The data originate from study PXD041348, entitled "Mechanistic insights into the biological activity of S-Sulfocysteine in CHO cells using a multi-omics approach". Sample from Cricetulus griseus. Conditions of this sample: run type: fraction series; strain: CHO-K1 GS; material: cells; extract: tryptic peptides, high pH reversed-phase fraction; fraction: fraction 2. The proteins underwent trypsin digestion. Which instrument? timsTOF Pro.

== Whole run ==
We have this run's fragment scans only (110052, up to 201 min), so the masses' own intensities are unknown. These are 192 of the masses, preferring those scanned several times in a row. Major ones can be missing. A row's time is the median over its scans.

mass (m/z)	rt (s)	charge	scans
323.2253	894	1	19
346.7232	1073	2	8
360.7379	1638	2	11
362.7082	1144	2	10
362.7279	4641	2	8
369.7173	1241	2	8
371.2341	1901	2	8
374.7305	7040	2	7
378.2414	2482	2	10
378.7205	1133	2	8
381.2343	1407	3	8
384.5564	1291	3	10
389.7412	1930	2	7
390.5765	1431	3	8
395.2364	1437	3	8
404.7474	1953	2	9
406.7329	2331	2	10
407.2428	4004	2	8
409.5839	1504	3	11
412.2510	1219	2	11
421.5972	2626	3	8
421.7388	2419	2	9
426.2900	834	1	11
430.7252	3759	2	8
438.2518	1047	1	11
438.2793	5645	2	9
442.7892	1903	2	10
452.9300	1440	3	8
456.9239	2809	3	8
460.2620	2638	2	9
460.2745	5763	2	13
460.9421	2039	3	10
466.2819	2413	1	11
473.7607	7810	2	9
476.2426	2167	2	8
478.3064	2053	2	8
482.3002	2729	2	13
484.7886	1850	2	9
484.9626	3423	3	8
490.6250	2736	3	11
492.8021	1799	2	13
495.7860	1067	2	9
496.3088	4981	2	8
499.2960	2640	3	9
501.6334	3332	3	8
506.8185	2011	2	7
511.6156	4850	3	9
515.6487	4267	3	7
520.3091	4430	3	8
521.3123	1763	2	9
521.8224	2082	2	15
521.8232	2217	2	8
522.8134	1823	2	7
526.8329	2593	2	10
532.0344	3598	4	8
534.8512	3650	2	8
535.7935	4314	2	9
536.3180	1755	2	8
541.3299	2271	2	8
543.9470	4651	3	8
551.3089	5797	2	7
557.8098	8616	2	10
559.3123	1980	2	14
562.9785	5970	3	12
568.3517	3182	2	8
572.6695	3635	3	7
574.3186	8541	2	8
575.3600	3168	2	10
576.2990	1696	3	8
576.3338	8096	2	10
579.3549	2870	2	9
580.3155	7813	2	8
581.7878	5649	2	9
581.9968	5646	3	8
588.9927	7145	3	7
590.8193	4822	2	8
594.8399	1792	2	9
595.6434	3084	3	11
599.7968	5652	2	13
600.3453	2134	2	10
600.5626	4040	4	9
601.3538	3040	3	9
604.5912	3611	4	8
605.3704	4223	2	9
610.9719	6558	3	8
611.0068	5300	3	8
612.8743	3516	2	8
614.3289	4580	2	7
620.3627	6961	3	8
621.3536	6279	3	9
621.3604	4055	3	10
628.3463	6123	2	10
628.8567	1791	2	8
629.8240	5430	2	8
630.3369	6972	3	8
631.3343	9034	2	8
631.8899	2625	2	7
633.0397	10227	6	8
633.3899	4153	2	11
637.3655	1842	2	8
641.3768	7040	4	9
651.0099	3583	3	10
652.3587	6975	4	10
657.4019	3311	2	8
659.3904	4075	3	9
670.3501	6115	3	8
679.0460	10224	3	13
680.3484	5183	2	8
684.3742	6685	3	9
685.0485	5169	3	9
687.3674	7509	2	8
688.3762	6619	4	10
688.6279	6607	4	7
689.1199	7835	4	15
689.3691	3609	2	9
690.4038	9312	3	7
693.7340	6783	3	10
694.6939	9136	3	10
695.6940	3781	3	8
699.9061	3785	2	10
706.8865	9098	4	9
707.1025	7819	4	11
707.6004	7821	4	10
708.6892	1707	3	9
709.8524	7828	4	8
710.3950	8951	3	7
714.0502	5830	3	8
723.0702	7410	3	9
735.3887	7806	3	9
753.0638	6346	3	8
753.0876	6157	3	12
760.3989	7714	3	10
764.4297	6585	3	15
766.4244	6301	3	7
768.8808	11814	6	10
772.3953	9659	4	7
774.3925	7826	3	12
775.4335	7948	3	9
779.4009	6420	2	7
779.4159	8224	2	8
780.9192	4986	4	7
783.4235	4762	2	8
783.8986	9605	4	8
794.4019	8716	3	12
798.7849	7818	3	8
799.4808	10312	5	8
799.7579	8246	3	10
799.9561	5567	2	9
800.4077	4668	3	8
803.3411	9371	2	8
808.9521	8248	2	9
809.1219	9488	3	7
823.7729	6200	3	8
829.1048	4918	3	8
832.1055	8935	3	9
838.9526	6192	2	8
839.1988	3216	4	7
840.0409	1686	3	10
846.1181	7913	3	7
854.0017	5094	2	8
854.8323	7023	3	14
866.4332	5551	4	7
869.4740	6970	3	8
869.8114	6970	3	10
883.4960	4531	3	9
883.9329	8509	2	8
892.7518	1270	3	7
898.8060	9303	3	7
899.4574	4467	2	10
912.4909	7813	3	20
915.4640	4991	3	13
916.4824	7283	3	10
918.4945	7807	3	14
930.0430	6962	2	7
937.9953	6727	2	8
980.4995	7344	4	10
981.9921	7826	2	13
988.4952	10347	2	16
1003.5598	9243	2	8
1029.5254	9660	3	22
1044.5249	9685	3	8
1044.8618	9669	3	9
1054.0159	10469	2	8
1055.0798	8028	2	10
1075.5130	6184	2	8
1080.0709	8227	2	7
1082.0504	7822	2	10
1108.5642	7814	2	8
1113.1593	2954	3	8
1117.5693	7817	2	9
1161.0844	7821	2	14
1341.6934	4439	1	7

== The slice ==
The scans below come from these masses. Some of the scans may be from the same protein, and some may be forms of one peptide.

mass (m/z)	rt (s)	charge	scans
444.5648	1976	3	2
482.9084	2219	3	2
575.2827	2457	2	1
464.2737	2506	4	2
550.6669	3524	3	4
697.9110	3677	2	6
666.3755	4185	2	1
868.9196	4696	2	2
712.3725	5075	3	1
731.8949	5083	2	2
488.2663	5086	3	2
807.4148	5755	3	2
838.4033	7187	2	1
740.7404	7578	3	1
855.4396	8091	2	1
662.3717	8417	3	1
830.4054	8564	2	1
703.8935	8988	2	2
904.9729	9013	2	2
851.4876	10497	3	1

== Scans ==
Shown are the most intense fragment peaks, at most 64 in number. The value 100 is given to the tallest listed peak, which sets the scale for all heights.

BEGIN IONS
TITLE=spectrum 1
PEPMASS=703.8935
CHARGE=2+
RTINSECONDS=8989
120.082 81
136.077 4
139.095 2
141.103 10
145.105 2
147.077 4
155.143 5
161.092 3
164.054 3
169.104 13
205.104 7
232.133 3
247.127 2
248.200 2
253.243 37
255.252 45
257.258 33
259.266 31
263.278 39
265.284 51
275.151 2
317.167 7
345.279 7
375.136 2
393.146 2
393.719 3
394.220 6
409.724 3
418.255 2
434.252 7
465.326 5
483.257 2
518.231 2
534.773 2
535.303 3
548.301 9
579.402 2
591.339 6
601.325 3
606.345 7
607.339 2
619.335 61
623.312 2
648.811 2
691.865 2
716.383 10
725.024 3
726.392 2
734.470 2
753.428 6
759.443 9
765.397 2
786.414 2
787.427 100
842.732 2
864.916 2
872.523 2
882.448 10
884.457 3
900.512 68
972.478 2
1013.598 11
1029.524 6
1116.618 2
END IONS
Peptide: (+304.21)-ENAPAIIFID
Estimated confidence: very high, 99%
Not ruled out: none found
Protein: 26S proteasome regulatory subunit 6B (Psmc4, A0A9J7GMB7)
Labelled peaks:
- b5, 787.427
- Imm-F, 120.082
- b6, 900.512
- b3, 619.335
- b7, 1013.598
- b4, 716.383
- b2, 548.301
- b1, 434.252
- a3, 591.339
- b3-H2O, 601.325
- y2, 247.127

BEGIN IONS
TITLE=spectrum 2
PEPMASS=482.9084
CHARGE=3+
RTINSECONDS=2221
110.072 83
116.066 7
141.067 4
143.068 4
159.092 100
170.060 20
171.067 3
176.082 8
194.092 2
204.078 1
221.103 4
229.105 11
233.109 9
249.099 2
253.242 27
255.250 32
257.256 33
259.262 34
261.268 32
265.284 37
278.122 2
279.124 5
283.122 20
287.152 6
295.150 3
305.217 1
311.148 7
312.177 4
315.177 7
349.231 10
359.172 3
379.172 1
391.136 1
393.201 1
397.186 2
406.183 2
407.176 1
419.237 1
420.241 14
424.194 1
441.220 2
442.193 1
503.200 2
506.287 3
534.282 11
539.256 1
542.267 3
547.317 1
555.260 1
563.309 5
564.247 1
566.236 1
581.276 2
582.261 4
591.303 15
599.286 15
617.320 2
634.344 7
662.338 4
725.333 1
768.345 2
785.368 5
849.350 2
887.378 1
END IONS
Peptide: (+304.21)-DNGAWGTEHR
Estimated confidence: very high, 99%
Not ruled out: none found
Protein: Galectin-1 (LGALS1, P48538)
Labelled peaks:
- Imm-W, 159.092
- Imm-H, 110.072
- y5, 599.286
- b3, 591.303
- b1, 420.241
- b2, 534.282
- a4, 634.344
- a3, 563.309
- y6, 785.368
- y2, 312.177
- y5-NH3, 582.261
- b4, 662.338
- a2, 506.287
- y4, 542.267
- y2-NH3, 295.150
- y6-NH3, 768.345
- y3, 441.220
- y5-H2O, 581.276
- y3-NH3, 424.194

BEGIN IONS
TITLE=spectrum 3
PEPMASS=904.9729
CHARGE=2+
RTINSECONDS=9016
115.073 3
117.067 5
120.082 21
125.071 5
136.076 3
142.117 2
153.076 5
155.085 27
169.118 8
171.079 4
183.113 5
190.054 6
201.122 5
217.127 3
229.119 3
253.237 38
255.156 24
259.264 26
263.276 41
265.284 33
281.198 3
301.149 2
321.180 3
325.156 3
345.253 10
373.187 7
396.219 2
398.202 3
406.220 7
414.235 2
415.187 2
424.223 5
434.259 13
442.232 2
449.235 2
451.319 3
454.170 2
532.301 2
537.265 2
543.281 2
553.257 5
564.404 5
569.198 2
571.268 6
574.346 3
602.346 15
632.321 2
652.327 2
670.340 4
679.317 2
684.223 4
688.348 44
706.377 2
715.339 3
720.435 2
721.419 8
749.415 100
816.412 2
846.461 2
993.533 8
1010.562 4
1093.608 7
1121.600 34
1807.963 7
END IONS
Peptide: (+304.21)-EPAFPFQPGSTVEV
Estimated confidence: high, 85%
Not ruled out: none found
Protein: Galectin-1 (LGALS1, P48538)
Labelled peaks:
- b4, 749.415
- y7, 688.348
- b7, 1121.600
- Imm-F, 120.082
- b3, 602.346
- b1, 434.259
- b6, 993.533
- a4, 721.419
- int PFQ, 373.187
- int PGSTVE, 571.268
- int TV, 201.122
- int TV-H2O, 183.113
- y7-H2O, 670.340
- y2-H2O, 229.119
- a3, 574.346
- int PGSTV, 442.232
- y8, 816.412
- b5, 846.461

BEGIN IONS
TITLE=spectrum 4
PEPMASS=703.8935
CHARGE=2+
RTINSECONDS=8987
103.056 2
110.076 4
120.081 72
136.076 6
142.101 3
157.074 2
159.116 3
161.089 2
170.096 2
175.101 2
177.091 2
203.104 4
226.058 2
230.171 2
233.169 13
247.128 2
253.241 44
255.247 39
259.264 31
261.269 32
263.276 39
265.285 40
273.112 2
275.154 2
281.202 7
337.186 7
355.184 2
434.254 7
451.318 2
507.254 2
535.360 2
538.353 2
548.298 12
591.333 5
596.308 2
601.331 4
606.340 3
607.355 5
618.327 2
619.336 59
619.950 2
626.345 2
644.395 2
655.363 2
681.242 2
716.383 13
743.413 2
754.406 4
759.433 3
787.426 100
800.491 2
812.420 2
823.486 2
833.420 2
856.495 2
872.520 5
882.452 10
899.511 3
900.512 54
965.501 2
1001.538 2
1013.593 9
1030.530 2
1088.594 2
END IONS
Same precursor as scan 1 and at about the same time. The peaks in common include scan 1's b1, b2, b3, b4, b5, b6, b7 and y2.
Peptide: (+304.21)-ENAPAIIFID
Estimated confidence: very high, 99%
Not ruled out: none found
Protein: 26S proteasome regulatory subunit 6B (Psmc4, A0A9J7GMB7)
Labelled peaks:
- b5, 787.426
- Imm-F, 120.081
- b3, 619.336
- b6, 900.512
- b4, 716.383
- b2, 548.298
- b7, 1013.593
- b1, 434.254
- b3-H2O, 601.331
- a5, 759.433
- y2, 247.128

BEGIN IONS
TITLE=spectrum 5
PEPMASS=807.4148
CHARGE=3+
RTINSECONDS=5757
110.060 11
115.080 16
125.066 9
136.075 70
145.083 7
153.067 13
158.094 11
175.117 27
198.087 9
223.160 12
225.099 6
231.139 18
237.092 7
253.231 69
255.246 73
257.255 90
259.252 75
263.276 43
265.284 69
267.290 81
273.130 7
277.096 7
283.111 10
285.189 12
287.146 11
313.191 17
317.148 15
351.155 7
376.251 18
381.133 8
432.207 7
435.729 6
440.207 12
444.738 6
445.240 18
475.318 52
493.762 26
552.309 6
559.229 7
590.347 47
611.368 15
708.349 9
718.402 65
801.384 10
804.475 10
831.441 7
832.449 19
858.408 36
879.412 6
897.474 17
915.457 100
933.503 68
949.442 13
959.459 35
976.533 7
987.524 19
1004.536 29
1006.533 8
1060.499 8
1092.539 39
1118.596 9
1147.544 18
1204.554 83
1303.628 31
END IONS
Peptide: (+304.21)-AVDQNTAIVGSTTGSNYYVR
Estimated confidence: very high, 99%
Not ruled out: none found
Protein: 26S proteasome regulatory subunit 6B (Psmc4, A0A9J7GMB7)
Labelled peaks:
- y11, 1204.554
- Imm-Y, 136.075
- b6, 933.503
- b4, 718.402
- b2, 475.318
- b3, 590.347
- y7, 858.408
- y8, 959.459
- y12, 1303.628
- b7, 1004.536
- y1, 175.117
- b7-NH3, 987.524
- b5, 832.449
- b1, 376.251
- y10, 1147.544
- y1-NH3, 158.094
- y6, 801.384
- y9, 1060.499
- a7, 976.533

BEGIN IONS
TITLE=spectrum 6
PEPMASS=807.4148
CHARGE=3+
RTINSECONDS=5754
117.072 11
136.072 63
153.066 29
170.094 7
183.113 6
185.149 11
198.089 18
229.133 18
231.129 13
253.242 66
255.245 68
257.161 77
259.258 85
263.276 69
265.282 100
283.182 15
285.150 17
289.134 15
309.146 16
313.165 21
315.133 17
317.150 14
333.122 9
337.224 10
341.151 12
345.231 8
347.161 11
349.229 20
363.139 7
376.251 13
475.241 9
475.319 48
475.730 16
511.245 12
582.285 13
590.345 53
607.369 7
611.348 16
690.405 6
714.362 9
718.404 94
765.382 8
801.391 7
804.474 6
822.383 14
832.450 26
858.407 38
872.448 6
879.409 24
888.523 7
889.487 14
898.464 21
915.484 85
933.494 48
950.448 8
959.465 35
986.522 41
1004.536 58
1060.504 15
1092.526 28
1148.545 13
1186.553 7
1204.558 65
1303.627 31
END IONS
The same precursor as scan 5 and at about the same time. The peaks in common include scan 5's b6, b7, y6, y7, y8, y9, y11 and y12.
Peptide: (+304.21)-AVDQNTAIVGSTTGSNYYVR
Estimated confidence: very high, 99%
Not ruled out: none found
Protein: 26S proteasome regulatory subunit 6B (Psmc4, A0A9J7GMB7)
Labelled peaks:
- b4, 718.404
- b6-H2O, 915.484
- y2-NH3, 257.161
- y11, 1204.558
- b7, 1004.536
- b3, 590.345
- b6, 933.494
- b2, 475.319
- b7-H2O, 986.522
- y7, 858.407
- y8, 959.465
- y12, 1303.627
- b5, 832.450
- y9, 1060.504
- b1, 376.251
- y5, 714.362
- y6, 801.391
- y11-H2O, 1186.553
- a4, 690.405

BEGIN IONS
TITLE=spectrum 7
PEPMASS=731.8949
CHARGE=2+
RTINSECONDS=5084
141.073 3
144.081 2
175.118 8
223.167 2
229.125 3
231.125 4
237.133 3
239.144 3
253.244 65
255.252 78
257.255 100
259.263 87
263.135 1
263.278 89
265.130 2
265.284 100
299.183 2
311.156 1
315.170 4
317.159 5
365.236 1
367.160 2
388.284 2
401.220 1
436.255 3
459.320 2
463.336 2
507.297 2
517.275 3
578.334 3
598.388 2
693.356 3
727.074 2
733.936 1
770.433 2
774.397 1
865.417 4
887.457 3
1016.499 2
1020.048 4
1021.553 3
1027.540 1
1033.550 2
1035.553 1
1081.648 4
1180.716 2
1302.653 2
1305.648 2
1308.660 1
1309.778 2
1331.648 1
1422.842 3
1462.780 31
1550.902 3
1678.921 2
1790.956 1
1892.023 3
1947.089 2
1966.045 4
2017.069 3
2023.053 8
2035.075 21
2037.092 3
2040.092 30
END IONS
Peptide: (+304.21)-MAADGDFK(+304.21)
Estimated confidence: very low, 35%
Not ruled out: none found
Protein: Galectin-1 (LGALS1, P48538), if the peptide is right
Labelled peaks:
- precursor, 1462.780
- b6, 865.417
- b4, 693.356
- b3, 578.334
- b1, 436.255
- y2, 598.388
- y4, 770.433
- b2, 507.297
- y7, 1027.540

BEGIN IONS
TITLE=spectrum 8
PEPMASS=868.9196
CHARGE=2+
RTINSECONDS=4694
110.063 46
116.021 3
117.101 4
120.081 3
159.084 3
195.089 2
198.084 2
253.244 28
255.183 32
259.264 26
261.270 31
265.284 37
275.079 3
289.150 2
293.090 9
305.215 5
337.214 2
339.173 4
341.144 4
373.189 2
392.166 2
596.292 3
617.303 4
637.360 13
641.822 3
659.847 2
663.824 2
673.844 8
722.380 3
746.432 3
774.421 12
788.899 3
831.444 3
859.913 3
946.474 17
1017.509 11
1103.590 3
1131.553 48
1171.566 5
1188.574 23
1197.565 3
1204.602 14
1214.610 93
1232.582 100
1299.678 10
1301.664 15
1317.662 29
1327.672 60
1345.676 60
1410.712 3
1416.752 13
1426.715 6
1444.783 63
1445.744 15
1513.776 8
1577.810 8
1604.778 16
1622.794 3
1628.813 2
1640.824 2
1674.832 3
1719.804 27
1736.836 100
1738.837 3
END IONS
Peptide: (+304.21)-FNAHGDANTIVC(+57.02)N
Estimated confidence: very high, 99%
Not ruled out: none found
Protein: Galectin-1 (LGALS1, P48538)
Labelled peaks:
- b9, 1232.582
- precursor, 1736.836
- b9-H2O, 1214.610
- b10, 1345.676
- b10-H2O, 1327.672
- b8, 1131.553
- b6, 946.474
- b12, 1604.778
- a9, 1204.602
- b3, 637.360
- b4, 774.421
- b7, 1017.509
- y2, 293.090
- b11-H2O, 1426.715
- intact tag, 305.215
- precursor-H2O^2, 859.913
- y2-H2O, 275.079
- b5, 831.444
- Imm-F, 120.081
- int IVC(+57.02), 373.189
- y3, 392.166
- int HG, 195.089

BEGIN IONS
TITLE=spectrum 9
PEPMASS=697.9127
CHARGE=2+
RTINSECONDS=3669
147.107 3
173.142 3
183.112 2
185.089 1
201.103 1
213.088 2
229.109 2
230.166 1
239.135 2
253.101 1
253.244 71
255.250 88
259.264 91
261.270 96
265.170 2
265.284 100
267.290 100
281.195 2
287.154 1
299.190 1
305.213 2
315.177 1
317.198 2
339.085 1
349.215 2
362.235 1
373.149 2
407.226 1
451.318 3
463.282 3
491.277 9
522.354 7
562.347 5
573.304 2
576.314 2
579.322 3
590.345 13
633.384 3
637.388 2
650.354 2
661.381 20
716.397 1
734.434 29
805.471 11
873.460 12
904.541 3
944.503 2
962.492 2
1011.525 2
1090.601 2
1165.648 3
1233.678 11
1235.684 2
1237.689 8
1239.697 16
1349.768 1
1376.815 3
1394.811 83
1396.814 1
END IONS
Peptide: (+304.21)-GEVAPDAK(+304.21)
Estimated confidence: high, 90%
Not ruled out: none found
Protein: Galectin-1 (LGALS1, P48538)
Labelled peaks:
- precursor, 1394.811
- y4, 734.434
- b4, 661.381
- b3, 590.345
- b6, 873.460
- y5, 805.471
- b2, 491.277
- y2, 522.354
- a3, 562.347
- y1, 451.318
- a4, 633.384
- y6, 904.541
- a2, 463.282
- b7, 944.503
- intact tag, 305.213
- y3, 637.388
- b1, 362.235

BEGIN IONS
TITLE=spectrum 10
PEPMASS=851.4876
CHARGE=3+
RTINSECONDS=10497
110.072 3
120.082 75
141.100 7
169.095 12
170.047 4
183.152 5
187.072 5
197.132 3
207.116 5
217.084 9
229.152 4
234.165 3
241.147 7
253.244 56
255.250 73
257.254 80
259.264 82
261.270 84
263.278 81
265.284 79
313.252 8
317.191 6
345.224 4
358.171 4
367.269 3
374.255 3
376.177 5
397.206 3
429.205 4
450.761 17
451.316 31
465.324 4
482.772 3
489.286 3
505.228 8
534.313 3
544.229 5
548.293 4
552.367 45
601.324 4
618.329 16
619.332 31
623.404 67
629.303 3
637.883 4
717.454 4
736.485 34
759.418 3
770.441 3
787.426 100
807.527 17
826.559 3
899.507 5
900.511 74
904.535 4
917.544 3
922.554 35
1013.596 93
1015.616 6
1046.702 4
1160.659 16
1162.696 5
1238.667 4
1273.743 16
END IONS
Against scan 1, the neutral mass is about 1145.67 Da heavier. The peaks in common include scan 1's b2, b3, b5, b6 and b7.
Peptide: (+304.21)-ENAPAIIFIDEIDAIATK(+304.21)
Estimated confidence: very high, 99%
Not ruled out: none found
Protein: 26S proteasome regulatory subunit 6B (Psmc4, A0A9J7GMB7)
Labelled peaks:
- b5, 787.426
- b7, 1013.596
- Imm-F, 120.082
- b6, 900.511
- y3, 623.404
- y2, 552.367
- y6, 922.554
- y4, 736.485
- b3, 619.332
- y1, 451.316
- y5, 807.527
- b8, 1160.659
- b9, 1273.743
- int AP, 169.095
- int FIDE, 505.228
- int DA, 187.072
- b3-H2O, 601.324
- y6-H2O, 904.535
- b2, 548.293
- y11^2, 770.441

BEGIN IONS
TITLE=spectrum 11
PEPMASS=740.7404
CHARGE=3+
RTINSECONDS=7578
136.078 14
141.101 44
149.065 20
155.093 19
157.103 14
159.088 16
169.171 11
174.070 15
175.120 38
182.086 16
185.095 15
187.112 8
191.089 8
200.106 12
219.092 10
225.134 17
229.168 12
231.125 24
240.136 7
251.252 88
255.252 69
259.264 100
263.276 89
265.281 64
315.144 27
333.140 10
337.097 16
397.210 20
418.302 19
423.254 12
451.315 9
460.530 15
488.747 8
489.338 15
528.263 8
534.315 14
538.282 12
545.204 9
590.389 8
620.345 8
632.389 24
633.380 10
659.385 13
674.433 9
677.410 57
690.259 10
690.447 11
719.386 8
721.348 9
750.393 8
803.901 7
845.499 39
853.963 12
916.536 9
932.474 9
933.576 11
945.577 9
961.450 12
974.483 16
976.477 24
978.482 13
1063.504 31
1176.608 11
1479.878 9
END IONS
Peptide: (+304.21)-IATSPAAQLSPTELTEMR
Estimated confidence: high, 90%
Not ruled out: none found
Protein: Large ribosomal subunit protein mL39 (Mrpl39, A0A9J7K8K4)
Labelled peaks:
- b4, 677.410
- b6, 845.499
- y1, 175.120
- y9, 1063.504
- y8, 976.477
- b1, 418.302
- b2, 489.338
- y10, 1176.608
- b7, 916.536
- b3, 590.389
- y8^2, 488.747

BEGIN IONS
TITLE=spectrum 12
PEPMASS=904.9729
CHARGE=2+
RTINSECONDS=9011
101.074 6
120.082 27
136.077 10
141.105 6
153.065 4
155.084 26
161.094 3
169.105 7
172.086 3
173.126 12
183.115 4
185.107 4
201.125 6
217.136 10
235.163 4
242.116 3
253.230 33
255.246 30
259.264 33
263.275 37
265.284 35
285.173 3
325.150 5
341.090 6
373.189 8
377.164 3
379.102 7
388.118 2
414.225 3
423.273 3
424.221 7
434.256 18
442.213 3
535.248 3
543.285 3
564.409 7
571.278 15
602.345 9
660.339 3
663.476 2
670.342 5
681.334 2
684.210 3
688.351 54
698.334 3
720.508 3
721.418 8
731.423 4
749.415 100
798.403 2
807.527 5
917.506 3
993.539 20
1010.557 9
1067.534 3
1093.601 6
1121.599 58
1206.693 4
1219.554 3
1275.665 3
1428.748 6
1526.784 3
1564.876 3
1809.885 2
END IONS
The same precursor as scan 3 and at about the same time. The peaks in common include that scan's b1, b3, b4, b6, b7 and y7.
Peptide: (+304.21)-EPAFPFQPGSTVEV
Estimated confidence: high, 85%
Not ruled out: none found
Protein: Galectin-1 (LGALS1, P48538)
Labelled peaks:
- b4, 749.415
- b7, 1121.599
- y7, 688.351
- Imm-F, 120.082
- b6, 993.539
- b1, 434.256
- b3, 602.345
- a4, 721.418
- int PFQ, 373.189
- a7, 1093.601
- int TV, 201.125
- y7-H2O, 670.342
- b9, 1275.665
- y8-H2O, 798.403

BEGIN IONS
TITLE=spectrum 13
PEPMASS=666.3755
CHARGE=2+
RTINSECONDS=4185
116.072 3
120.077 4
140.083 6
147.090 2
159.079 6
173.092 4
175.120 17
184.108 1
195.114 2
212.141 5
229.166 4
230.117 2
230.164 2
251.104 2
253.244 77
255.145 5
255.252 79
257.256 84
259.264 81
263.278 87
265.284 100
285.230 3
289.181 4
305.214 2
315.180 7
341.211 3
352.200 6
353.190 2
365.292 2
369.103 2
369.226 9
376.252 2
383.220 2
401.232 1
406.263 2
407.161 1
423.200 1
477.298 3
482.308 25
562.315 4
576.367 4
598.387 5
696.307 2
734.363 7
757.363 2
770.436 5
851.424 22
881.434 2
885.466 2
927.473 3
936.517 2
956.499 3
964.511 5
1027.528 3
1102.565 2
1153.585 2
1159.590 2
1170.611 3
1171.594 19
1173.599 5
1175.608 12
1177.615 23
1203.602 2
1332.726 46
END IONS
Peptide: (+304.21)-AADGDFK(+304.21)
Estimated confidence: low, 60%
Not ruled out: none found
Protein: Galectin-1 (LGALS1, P48538), if the peptide is right
Labelled peaks:
- b5, 734.363
- y4, 770.436
- y2, 598.387
- b3, 562.315
- y6, 956.499
- intact tag, 305.214
- y5, 885.466
- b1, 376.252
- b6, 881.434

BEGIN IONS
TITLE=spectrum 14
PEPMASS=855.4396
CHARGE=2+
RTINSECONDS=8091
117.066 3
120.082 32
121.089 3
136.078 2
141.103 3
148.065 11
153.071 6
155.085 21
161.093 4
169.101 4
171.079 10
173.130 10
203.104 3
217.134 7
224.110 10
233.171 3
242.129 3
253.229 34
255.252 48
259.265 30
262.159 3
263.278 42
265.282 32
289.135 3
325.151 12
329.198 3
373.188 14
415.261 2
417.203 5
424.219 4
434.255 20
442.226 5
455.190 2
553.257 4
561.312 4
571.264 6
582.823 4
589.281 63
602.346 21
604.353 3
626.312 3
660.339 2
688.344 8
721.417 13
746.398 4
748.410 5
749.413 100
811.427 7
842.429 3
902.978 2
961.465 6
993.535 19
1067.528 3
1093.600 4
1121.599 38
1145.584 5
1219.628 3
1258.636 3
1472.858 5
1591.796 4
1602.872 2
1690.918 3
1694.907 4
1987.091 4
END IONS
Relative to scan 3, the neutral mass is about 99.07 Da lighter. Shared peaks include scan 3's b1, b3, b4, b6 and b7. Shifted by that mass: scan 3's y7 to 589.281 (y6 here).
Peptide: (+304.21)-EPAFPFQPGSTVE
Estimated confidence: moderate, 65%
Not ruled out: none found
Protein: Galectin-1 (LGALS1, P48538), if the peptide is right
Labelled peaks:
- b4, 749.413
- y6, 589.281
- b7, 1121.599
- Imm-F, 120.082
- b3, 602.346
- b1, 434.255
- b6, 993.535
- int PFQ, 373.188
- a4, 721.417
- int PAFPFQ, 688.344
- y9, 961.465
- int PGSTV, 442.226
- a7, 1093.600
- b9-NH3, 1258.636

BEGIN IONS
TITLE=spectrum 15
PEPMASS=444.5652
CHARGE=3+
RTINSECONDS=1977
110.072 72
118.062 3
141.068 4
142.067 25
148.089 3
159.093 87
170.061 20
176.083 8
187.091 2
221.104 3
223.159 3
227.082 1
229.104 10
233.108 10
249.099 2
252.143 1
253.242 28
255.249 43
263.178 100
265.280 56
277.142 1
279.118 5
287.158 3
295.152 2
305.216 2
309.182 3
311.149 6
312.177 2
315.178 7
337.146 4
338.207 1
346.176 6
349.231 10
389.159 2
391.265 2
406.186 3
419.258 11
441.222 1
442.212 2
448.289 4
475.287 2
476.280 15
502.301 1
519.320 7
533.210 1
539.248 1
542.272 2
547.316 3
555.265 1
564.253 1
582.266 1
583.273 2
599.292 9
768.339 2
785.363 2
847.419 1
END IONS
Relative to scan 2, the neutral mass is about 115.03 Da lighter. The peaks in common include that scan's y2, y3, y4, y5 and y6. Shifted by that mass: scan 2's b2 to 419.258 (b1 here), b3 to 476.280 (b2 here), b4 to 547.316 (b3 here).
Peptide: (+304.21)-NGAWGTEHR
Estimated confidence: high, 90%
Not ruled out: none found
Protein: Galectin-1 (LGALS1, P48538)
Labelled peaks:
- Imm-W, 159.093
- Imm-H, 110.072
- b2, 476.280
- b1, 419.258
- y5, 599.292
- a3, 519.320
- a2, 448.289
- b3, 547.316
- y4, 542.272
- intact tag, 305.216
- y2, 312.177
- y2-NH3, 295.152
- y6-NH3, 768.339
- y6, 785.363
- a1, 391.265
- y5-NH3, 582.266
- y3, 441.222

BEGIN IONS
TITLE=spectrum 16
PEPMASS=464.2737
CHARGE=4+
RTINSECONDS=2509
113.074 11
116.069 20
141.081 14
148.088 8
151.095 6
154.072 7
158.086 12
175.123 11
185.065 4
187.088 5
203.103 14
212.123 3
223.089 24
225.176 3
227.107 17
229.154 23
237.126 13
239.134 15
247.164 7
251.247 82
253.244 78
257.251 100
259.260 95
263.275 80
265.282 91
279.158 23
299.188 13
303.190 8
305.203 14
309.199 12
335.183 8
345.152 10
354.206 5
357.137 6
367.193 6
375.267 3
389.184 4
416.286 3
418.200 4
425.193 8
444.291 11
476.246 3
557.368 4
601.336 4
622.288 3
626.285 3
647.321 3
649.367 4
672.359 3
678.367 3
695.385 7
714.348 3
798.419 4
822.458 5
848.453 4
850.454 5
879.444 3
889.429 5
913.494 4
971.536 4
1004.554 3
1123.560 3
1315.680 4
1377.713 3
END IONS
Peptide: no reliable match

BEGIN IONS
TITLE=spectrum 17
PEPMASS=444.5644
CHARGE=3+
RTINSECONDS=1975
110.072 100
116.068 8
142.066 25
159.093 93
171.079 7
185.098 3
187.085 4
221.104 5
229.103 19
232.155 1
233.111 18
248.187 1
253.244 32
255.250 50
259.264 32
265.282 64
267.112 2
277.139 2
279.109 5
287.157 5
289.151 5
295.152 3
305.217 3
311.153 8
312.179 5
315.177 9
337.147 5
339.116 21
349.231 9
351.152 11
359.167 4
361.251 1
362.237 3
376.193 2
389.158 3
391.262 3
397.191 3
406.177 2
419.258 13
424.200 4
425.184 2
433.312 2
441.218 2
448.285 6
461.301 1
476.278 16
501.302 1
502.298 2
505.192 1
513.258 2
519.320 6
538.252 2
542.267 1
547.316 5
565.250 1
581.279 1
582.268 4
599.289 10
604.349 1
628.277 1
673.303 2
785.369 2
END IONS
The same precursor as scan 15 and at about the same time. The peaks in common include scan 15's b1, b2, b3, y2, y3, y4, y5 and y6.
Peptide: (+304.21)-NGAWGTEHR
Estimated confidence: high, 95%
Not ruled out: none found
Protein: Galectin-1 (LGALS1, P48538)
Labelled peaks:
- Imm-H, 110.072
- Imm-W, 159.093
- b2, 476.278
- b1, 419.258
- y5, 599.289
- a2, 448.285
- a3, 519.320
- b3, 547.316
- y2, 312.179
- y5-NH3, 582.268
- intact tag, 305.217
- y2-NH3, 295.152
- a1, 391.262
- y3, 441.218
- y6, 785.369
- y4, 542.267
- y5-H2O, 581.279

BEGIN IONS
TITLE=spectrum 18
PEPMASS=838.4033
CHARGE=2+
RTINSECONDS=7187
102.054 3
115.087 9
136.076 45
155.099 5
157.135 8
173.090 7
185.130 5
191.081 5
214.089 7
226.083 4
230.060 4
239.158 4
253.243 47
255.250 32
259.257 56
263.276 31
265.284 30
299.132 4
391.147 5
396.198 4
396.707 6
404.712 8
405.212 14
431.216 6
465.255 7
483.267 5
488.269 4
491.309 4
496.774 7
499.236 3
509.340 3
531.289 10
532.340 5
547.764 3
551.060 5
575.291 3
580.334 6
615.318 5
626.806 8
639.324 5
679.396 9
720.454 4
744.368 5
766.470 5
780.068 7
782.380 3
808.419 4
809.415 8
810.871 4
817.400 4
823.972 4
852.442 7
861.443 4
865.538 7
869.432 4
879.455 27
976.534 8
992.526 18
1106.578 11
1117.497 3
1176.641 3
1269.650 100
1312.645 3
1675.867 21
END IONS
Peptide: (+304.21)-LNM(+15.99)EAINYMAAD
Estimated confidence: very high, 99%
Not ruled out: none found
Protein: Galectin-1 (LGALS1, P48538)
Labelled peaks:
- b8, 1269.650
- Imm-Y, 136.076
- b5, 879.455
- b6, 992.526
- b7, 1106.578
- b2, 532.340
- b5-H2O, 861.443
- b4, 808.419
- Imm-E, 102.054

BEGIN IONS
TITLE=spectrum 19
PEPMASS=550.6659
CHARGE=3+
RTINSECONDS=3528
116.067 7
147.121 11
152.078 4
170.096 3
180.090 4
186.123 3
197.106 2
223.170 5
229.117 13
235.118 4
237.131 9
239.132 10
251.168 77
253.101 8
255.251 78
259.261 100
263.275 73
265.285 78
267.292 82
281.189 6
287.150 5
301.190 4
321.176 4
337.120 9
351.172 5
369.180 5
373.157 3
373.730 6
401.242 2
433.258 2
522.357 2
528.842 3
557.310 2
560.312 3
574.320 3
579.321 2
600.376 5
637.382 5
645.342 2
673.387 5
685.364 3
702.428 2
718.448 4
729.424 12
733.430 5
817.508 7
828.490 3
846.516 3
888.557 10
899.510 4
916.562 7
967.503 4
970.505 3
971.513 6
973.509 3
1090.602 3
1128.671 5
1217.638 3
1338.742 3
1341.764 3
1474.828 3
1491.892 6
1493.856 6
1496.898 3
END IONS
Compared with scan 9, this peptide measures about 255.17 Da heavier. Recurring here: that scan's y2 and y3. Shifted by that mass: that scan's b4 to 916.562 (b6 here).
Peptide: (+304.21)-VRGEVAPDAK(+304.21)
Estimated confidence: high, 90%
Not ruled out: none found
Protein: Galectin-1 (LGALS1, P48538)
Labelled peaks:
- b4-NH3, 729.424
- a6, 888.557
- b6, 916.562
- b4^2, 373.730
- y3, 637.382
- b3-NH3, 600.376
- b6-NH3, 899.510
- y8, 1090.602
- b5-NH3, 828.490
- y2, 522.357

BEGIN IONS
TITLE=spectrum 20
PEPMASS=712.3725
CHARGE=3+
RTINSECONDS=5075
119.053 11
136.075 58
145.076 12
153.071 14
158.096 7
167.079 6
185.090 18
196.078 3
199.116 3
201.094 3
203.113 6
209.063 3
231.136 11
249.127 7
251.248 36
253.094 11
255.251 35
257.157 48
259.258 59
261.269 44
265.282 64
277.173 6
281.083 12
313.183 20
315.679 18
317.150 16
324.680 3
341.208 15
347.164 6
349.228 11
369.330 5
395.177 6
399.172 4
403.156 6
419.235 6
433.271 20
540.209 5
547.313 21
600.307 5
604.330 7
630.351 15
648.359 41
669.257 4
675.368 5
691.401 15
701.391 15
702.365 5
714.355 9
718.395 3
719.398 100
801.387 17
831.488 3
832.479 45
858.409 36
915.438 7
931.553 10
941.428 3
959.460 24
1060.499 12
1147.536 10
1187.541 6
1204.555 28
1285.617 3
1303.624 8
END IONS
Compared with scan 5, the neutral mass is about 285.13 Da lighter. The peaks in common include that scan's y6, y7, y8, y9, y10, y11 and y12. Moved by the same mass: that scan's b4 to 433.271 (b1 here), b5 to 547.313 (b2 here), b7 to 719.398 (b4 here).
Peptide: (+304.21)-QNTAIVGSTTGSNYYVR
Estimated confidence: very high, 99%
Not ruled out: none found
Protein: 26S proteasome regulatory subunit 6B (Psmc4, A0A9J7GMB7)
Labelled peaks:
- b4, 719.398
- Imm-Y, 136.075
- y2-NH3, 257.157
- b5, 832.479
- b3, 648.359
- y7, 858.409
- y11, 1204.555
- y8, 959.460
- b2, 547.313
- b1, 433.271
- y6, 801.387
- b3-H2O, 630.351
- b4-H2O, 701.391
- a4, 691.401
- y9, 1060.499
- y10, 1147.536
- b6, 931.553
- y5, 714.355
- y12, 1303.624
- y11-NH3, 1187.541
- y4, 600.307
- b4-NH3, 702.365
- y12-H2O, 1285.617

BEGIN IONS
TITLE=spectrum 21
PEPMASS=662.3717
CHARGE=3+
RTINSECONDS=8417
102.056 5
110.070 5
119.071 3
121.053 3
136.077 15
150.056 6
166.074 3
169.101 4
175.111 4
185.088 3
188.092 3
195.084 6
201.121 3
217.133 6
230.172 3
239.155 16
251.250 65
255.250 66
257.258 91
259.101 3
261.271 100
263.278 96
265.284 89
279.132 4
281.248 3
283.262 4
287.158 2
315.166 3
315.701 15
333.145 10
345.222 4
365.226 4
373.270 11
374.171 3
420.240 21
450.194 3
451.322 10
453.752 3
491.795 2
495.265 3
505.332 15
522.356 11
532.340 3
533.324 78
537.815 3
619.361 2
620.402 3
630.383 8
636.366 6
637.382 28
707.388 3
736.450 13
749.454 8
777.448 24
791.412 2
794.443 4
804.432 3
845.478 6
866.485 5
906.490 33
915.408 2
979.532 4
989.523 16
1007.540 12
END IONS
Peptide: (+304.21)-DLPFETLEVDAK(+304.21)
Estimated confidence: very high, 99%
Not ruled out: none found
Protein: Large ribosomal subunit protein mL39 (Mrpl39, A0A9J7K8K4)
Labelled peaks:
- b2, 533.324
- b5, 906.490
- y3, 637.382
- b4, 777.448
- b1, 420.240
- b6-H2O, 989.523
- a2, 505.332
- y4, 736.450
- b6, 1007.540
- y2, 522.356
- y1, 451.322
- b3, 630.383
- a4, 749.454
- Imm-E, 102.056
- int PFE, 374.171

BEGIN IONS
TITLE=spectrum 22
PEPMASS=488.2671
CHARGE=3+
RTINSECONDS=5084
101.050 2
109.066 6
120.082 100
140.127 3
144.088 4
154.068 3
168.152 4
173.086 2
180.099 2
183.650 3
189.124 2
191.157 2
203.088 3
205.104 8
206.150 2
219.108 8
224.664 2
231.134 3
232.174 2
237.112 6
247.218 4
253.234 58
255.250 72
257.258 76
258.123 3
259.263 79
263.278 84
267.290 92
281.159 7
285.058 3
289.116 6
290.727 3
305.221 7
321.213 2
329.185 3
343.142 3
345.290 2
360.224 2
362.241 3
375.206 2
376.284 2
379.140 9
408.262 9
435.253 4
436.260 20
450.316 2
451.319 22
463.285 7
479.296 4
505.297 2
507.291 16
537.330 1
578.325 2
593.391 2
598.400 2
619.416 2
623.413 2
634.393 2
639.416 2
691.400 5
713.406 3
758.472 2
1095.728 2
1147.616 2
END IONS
Peptide: (+304.21)-MAADGDFK(+304.21)
Estimated confidence: moderate, 65%
Not ruled out: none found
Protein: Galectin-1 (LGALS1, P48538), if the peptide is right
Labelled peaks:
- Imm-F, 120.082
- y1, 451.319
- b1, 436.260
- b2, 507.291
- a1, 408.262
- a2, 479.296
- y3, 713.406
- y2, 598.400
- b3, 578.325

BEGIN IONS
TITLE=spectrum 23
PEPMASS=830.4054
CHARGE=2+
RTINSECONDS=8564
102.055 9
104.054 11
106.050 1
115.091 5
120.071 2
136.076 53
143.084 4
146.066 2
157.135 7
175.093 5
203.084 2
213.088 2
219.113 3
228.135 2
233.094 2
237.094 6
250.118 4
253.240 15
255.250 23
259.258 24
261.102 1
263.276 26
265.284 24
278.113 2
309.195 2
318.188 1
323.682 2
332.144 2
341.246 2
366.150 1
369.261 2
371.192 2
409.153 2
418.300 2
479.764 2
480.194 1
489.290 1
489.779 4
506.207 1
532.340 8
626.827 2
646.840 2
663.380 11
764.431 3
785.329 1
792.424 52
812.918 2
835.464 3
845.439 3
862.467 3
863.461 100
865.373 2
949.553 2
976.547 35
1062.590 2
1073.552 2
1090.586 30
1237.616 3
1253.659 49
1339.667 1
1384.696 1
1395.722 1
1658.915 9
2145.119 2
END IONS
Compared with scan 18, this peptide measures about 16.00 Da lighter. Recurring here: scan 18's b2. Moved by the same mass: scan 18's b4 to 792.424, b5 to 863.461, b6 to 976.547, b7 to 1090.586, b8 to 1253.659.
Peptide: (+304.21)-LNMEAINYMAAD
Estimated confidence: very high, 99%
Not ruled out: none found
Protein: Galectin-1 (LGALS1, P48538)
Labelled peaks:
- b5, 863.461
- Imm-Y, 136.076
- b4, 792.424
- b8, 1253.659
- b6, 976.547
- b7, 1090.586
- b3, 663.380
- Imm-M, 104.054
- Imm-E, 102.055
- b2, 532.340
- int NY-CO, 250.118
- b5-H2O, 845.439
- a5, 835.464
- a4, 764.431
- b1, 418.300
- int MA, 203.084
- int NYM, 409.153
- int NY, 278.113
- int IN, 228.135
- a7, 1062.590
- b7-NH3, 1073.552
- b9, 1384.696
- int NYMA, 480.194
- int YMA, 366.150

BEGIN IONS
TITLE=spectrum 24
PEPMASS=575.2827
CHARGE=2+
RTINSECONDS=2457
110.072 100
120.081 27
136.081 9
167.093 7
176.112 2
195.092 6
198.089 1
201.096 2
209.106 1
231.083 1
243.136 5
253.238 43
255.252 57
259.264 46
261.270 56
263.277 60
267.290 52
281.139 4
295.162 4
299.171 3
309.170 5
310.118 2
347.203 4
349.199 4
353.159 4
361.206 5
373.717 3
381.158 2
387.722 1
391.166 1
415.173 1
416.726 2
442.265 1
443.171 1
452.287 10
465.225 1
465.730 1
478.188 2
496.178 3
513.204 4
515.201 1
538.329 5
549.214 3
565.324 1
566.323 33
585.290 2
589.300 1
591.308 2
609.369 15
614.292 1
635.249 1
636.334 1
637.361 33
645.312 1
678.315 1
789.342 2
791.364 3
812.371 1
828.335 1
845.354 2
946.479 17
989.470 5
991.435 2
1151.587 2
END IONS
Peptide: (+304.21)-FNAHGDAN
Estimated confidence: high, 90%
Not ruled out: none found
Protein: Galectin-1 (LGALS1, P48538)
Labelled peaks:
- Imm-H, 110.072
- b2, 566.323
- b3, 637.361
- Imm-F, 120.081
- b6, 946.479
- a3, 609.369
- b1, 452.287
- a2, 538.329
- y5, 513.204
- y5-NH3, 496.178
- int HGD, 310.118
- b4^2, 387.722
- b6-NH3^2, 465.225

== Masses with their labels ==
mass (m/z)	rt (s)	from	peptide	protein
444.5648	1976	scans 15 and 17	(+304.21)-NGAWGTEHR	LGALS1
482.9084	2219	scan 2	(+304.21)-DNGAWGTEHR	LGALS1
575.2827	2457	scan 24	(+304.21)-FNAHGDAN	LGALS1
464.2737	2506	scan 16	unassigned	-
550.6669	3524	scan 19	(+304.21)-VRGEVAPDAK(+304.21)	LGALS1
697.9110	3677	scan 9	(+304.21)-GEVAPDAK(+304.21)	LGALS1
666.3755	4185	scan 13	(+304.21)-AADGDFK(+304.21) (uncertain)	LGALS1, if the peptide is right
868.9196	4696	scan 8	(+304.21)-FNAHGDANTIVC(+57.02)N	LGALS1
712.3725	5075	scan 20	(+304.21)-QNTAIVGSTTGSNYYVR	Psmc4
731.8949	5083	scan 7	(+304.21)-MAADGDFK(+304.21) (only a guess)	LGALS1, if the peptide is right
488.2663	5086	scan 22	(+304.21)-MAADGDFK(+304.21) (uncertain)	LGALS1, if the peptide is right
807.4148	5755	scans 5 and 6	(+304.21)-AVDQNTAIVGSTTGSNYYVR	Psmc4
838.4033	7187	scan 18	(+304.21)-LNM(+15.99)EAINYMAAD	LGALS1
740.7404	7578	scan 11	(+304.21)-IATSPAAQLSPTELTEMR	Mrpl39
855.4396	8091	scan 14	(+304.21)-EPAFPFQPGSTVE (uncertain)	LGALS1, if the peptide is right
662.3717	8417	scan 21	(+304.21)-DLPFETLEVDAK(+304.21)	Mrpl39
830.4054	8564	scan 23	(+304.21)-LNMEAINYMAAD	LGALS1
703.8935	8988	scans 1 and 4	(+304.21)-ENAPAIIFID	Psmc4
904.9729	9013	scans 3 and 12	(+304.21)-EPAFPFQPGSTVEV	LGALS1
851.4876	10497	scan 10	(+304.21)-ENAPAIIFIDEIDAIATK(+304.21)	Psmc4

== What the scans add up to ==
- Scans 1, 4, 5, 6, 10 and 20: 4 peptides of 26S proteasome regulatory subunit 6B (Psmc4, A0A9J7GMB7). These scans cover residues 119-138 and 280-297 of its 442 residues.
- Scans 2, 3, 8, 9, 12, 15, 17, 18, 19, 23 and 24: 8 peptides of Galectin-1 (LGALS1, P48538). These scans cover residues 20-29, 50-62, 65-88 and 113-124 of its 135 residues. Scans 7, 13, 14 and 22 may belong here too.
- Scans 11 and 21: 2 peptides of Large ribosomal subunit protein mL39 (Mrpl39, A0A9J7K8K4). These scans cover residues 48-65 and 234-245 of its 365 residues.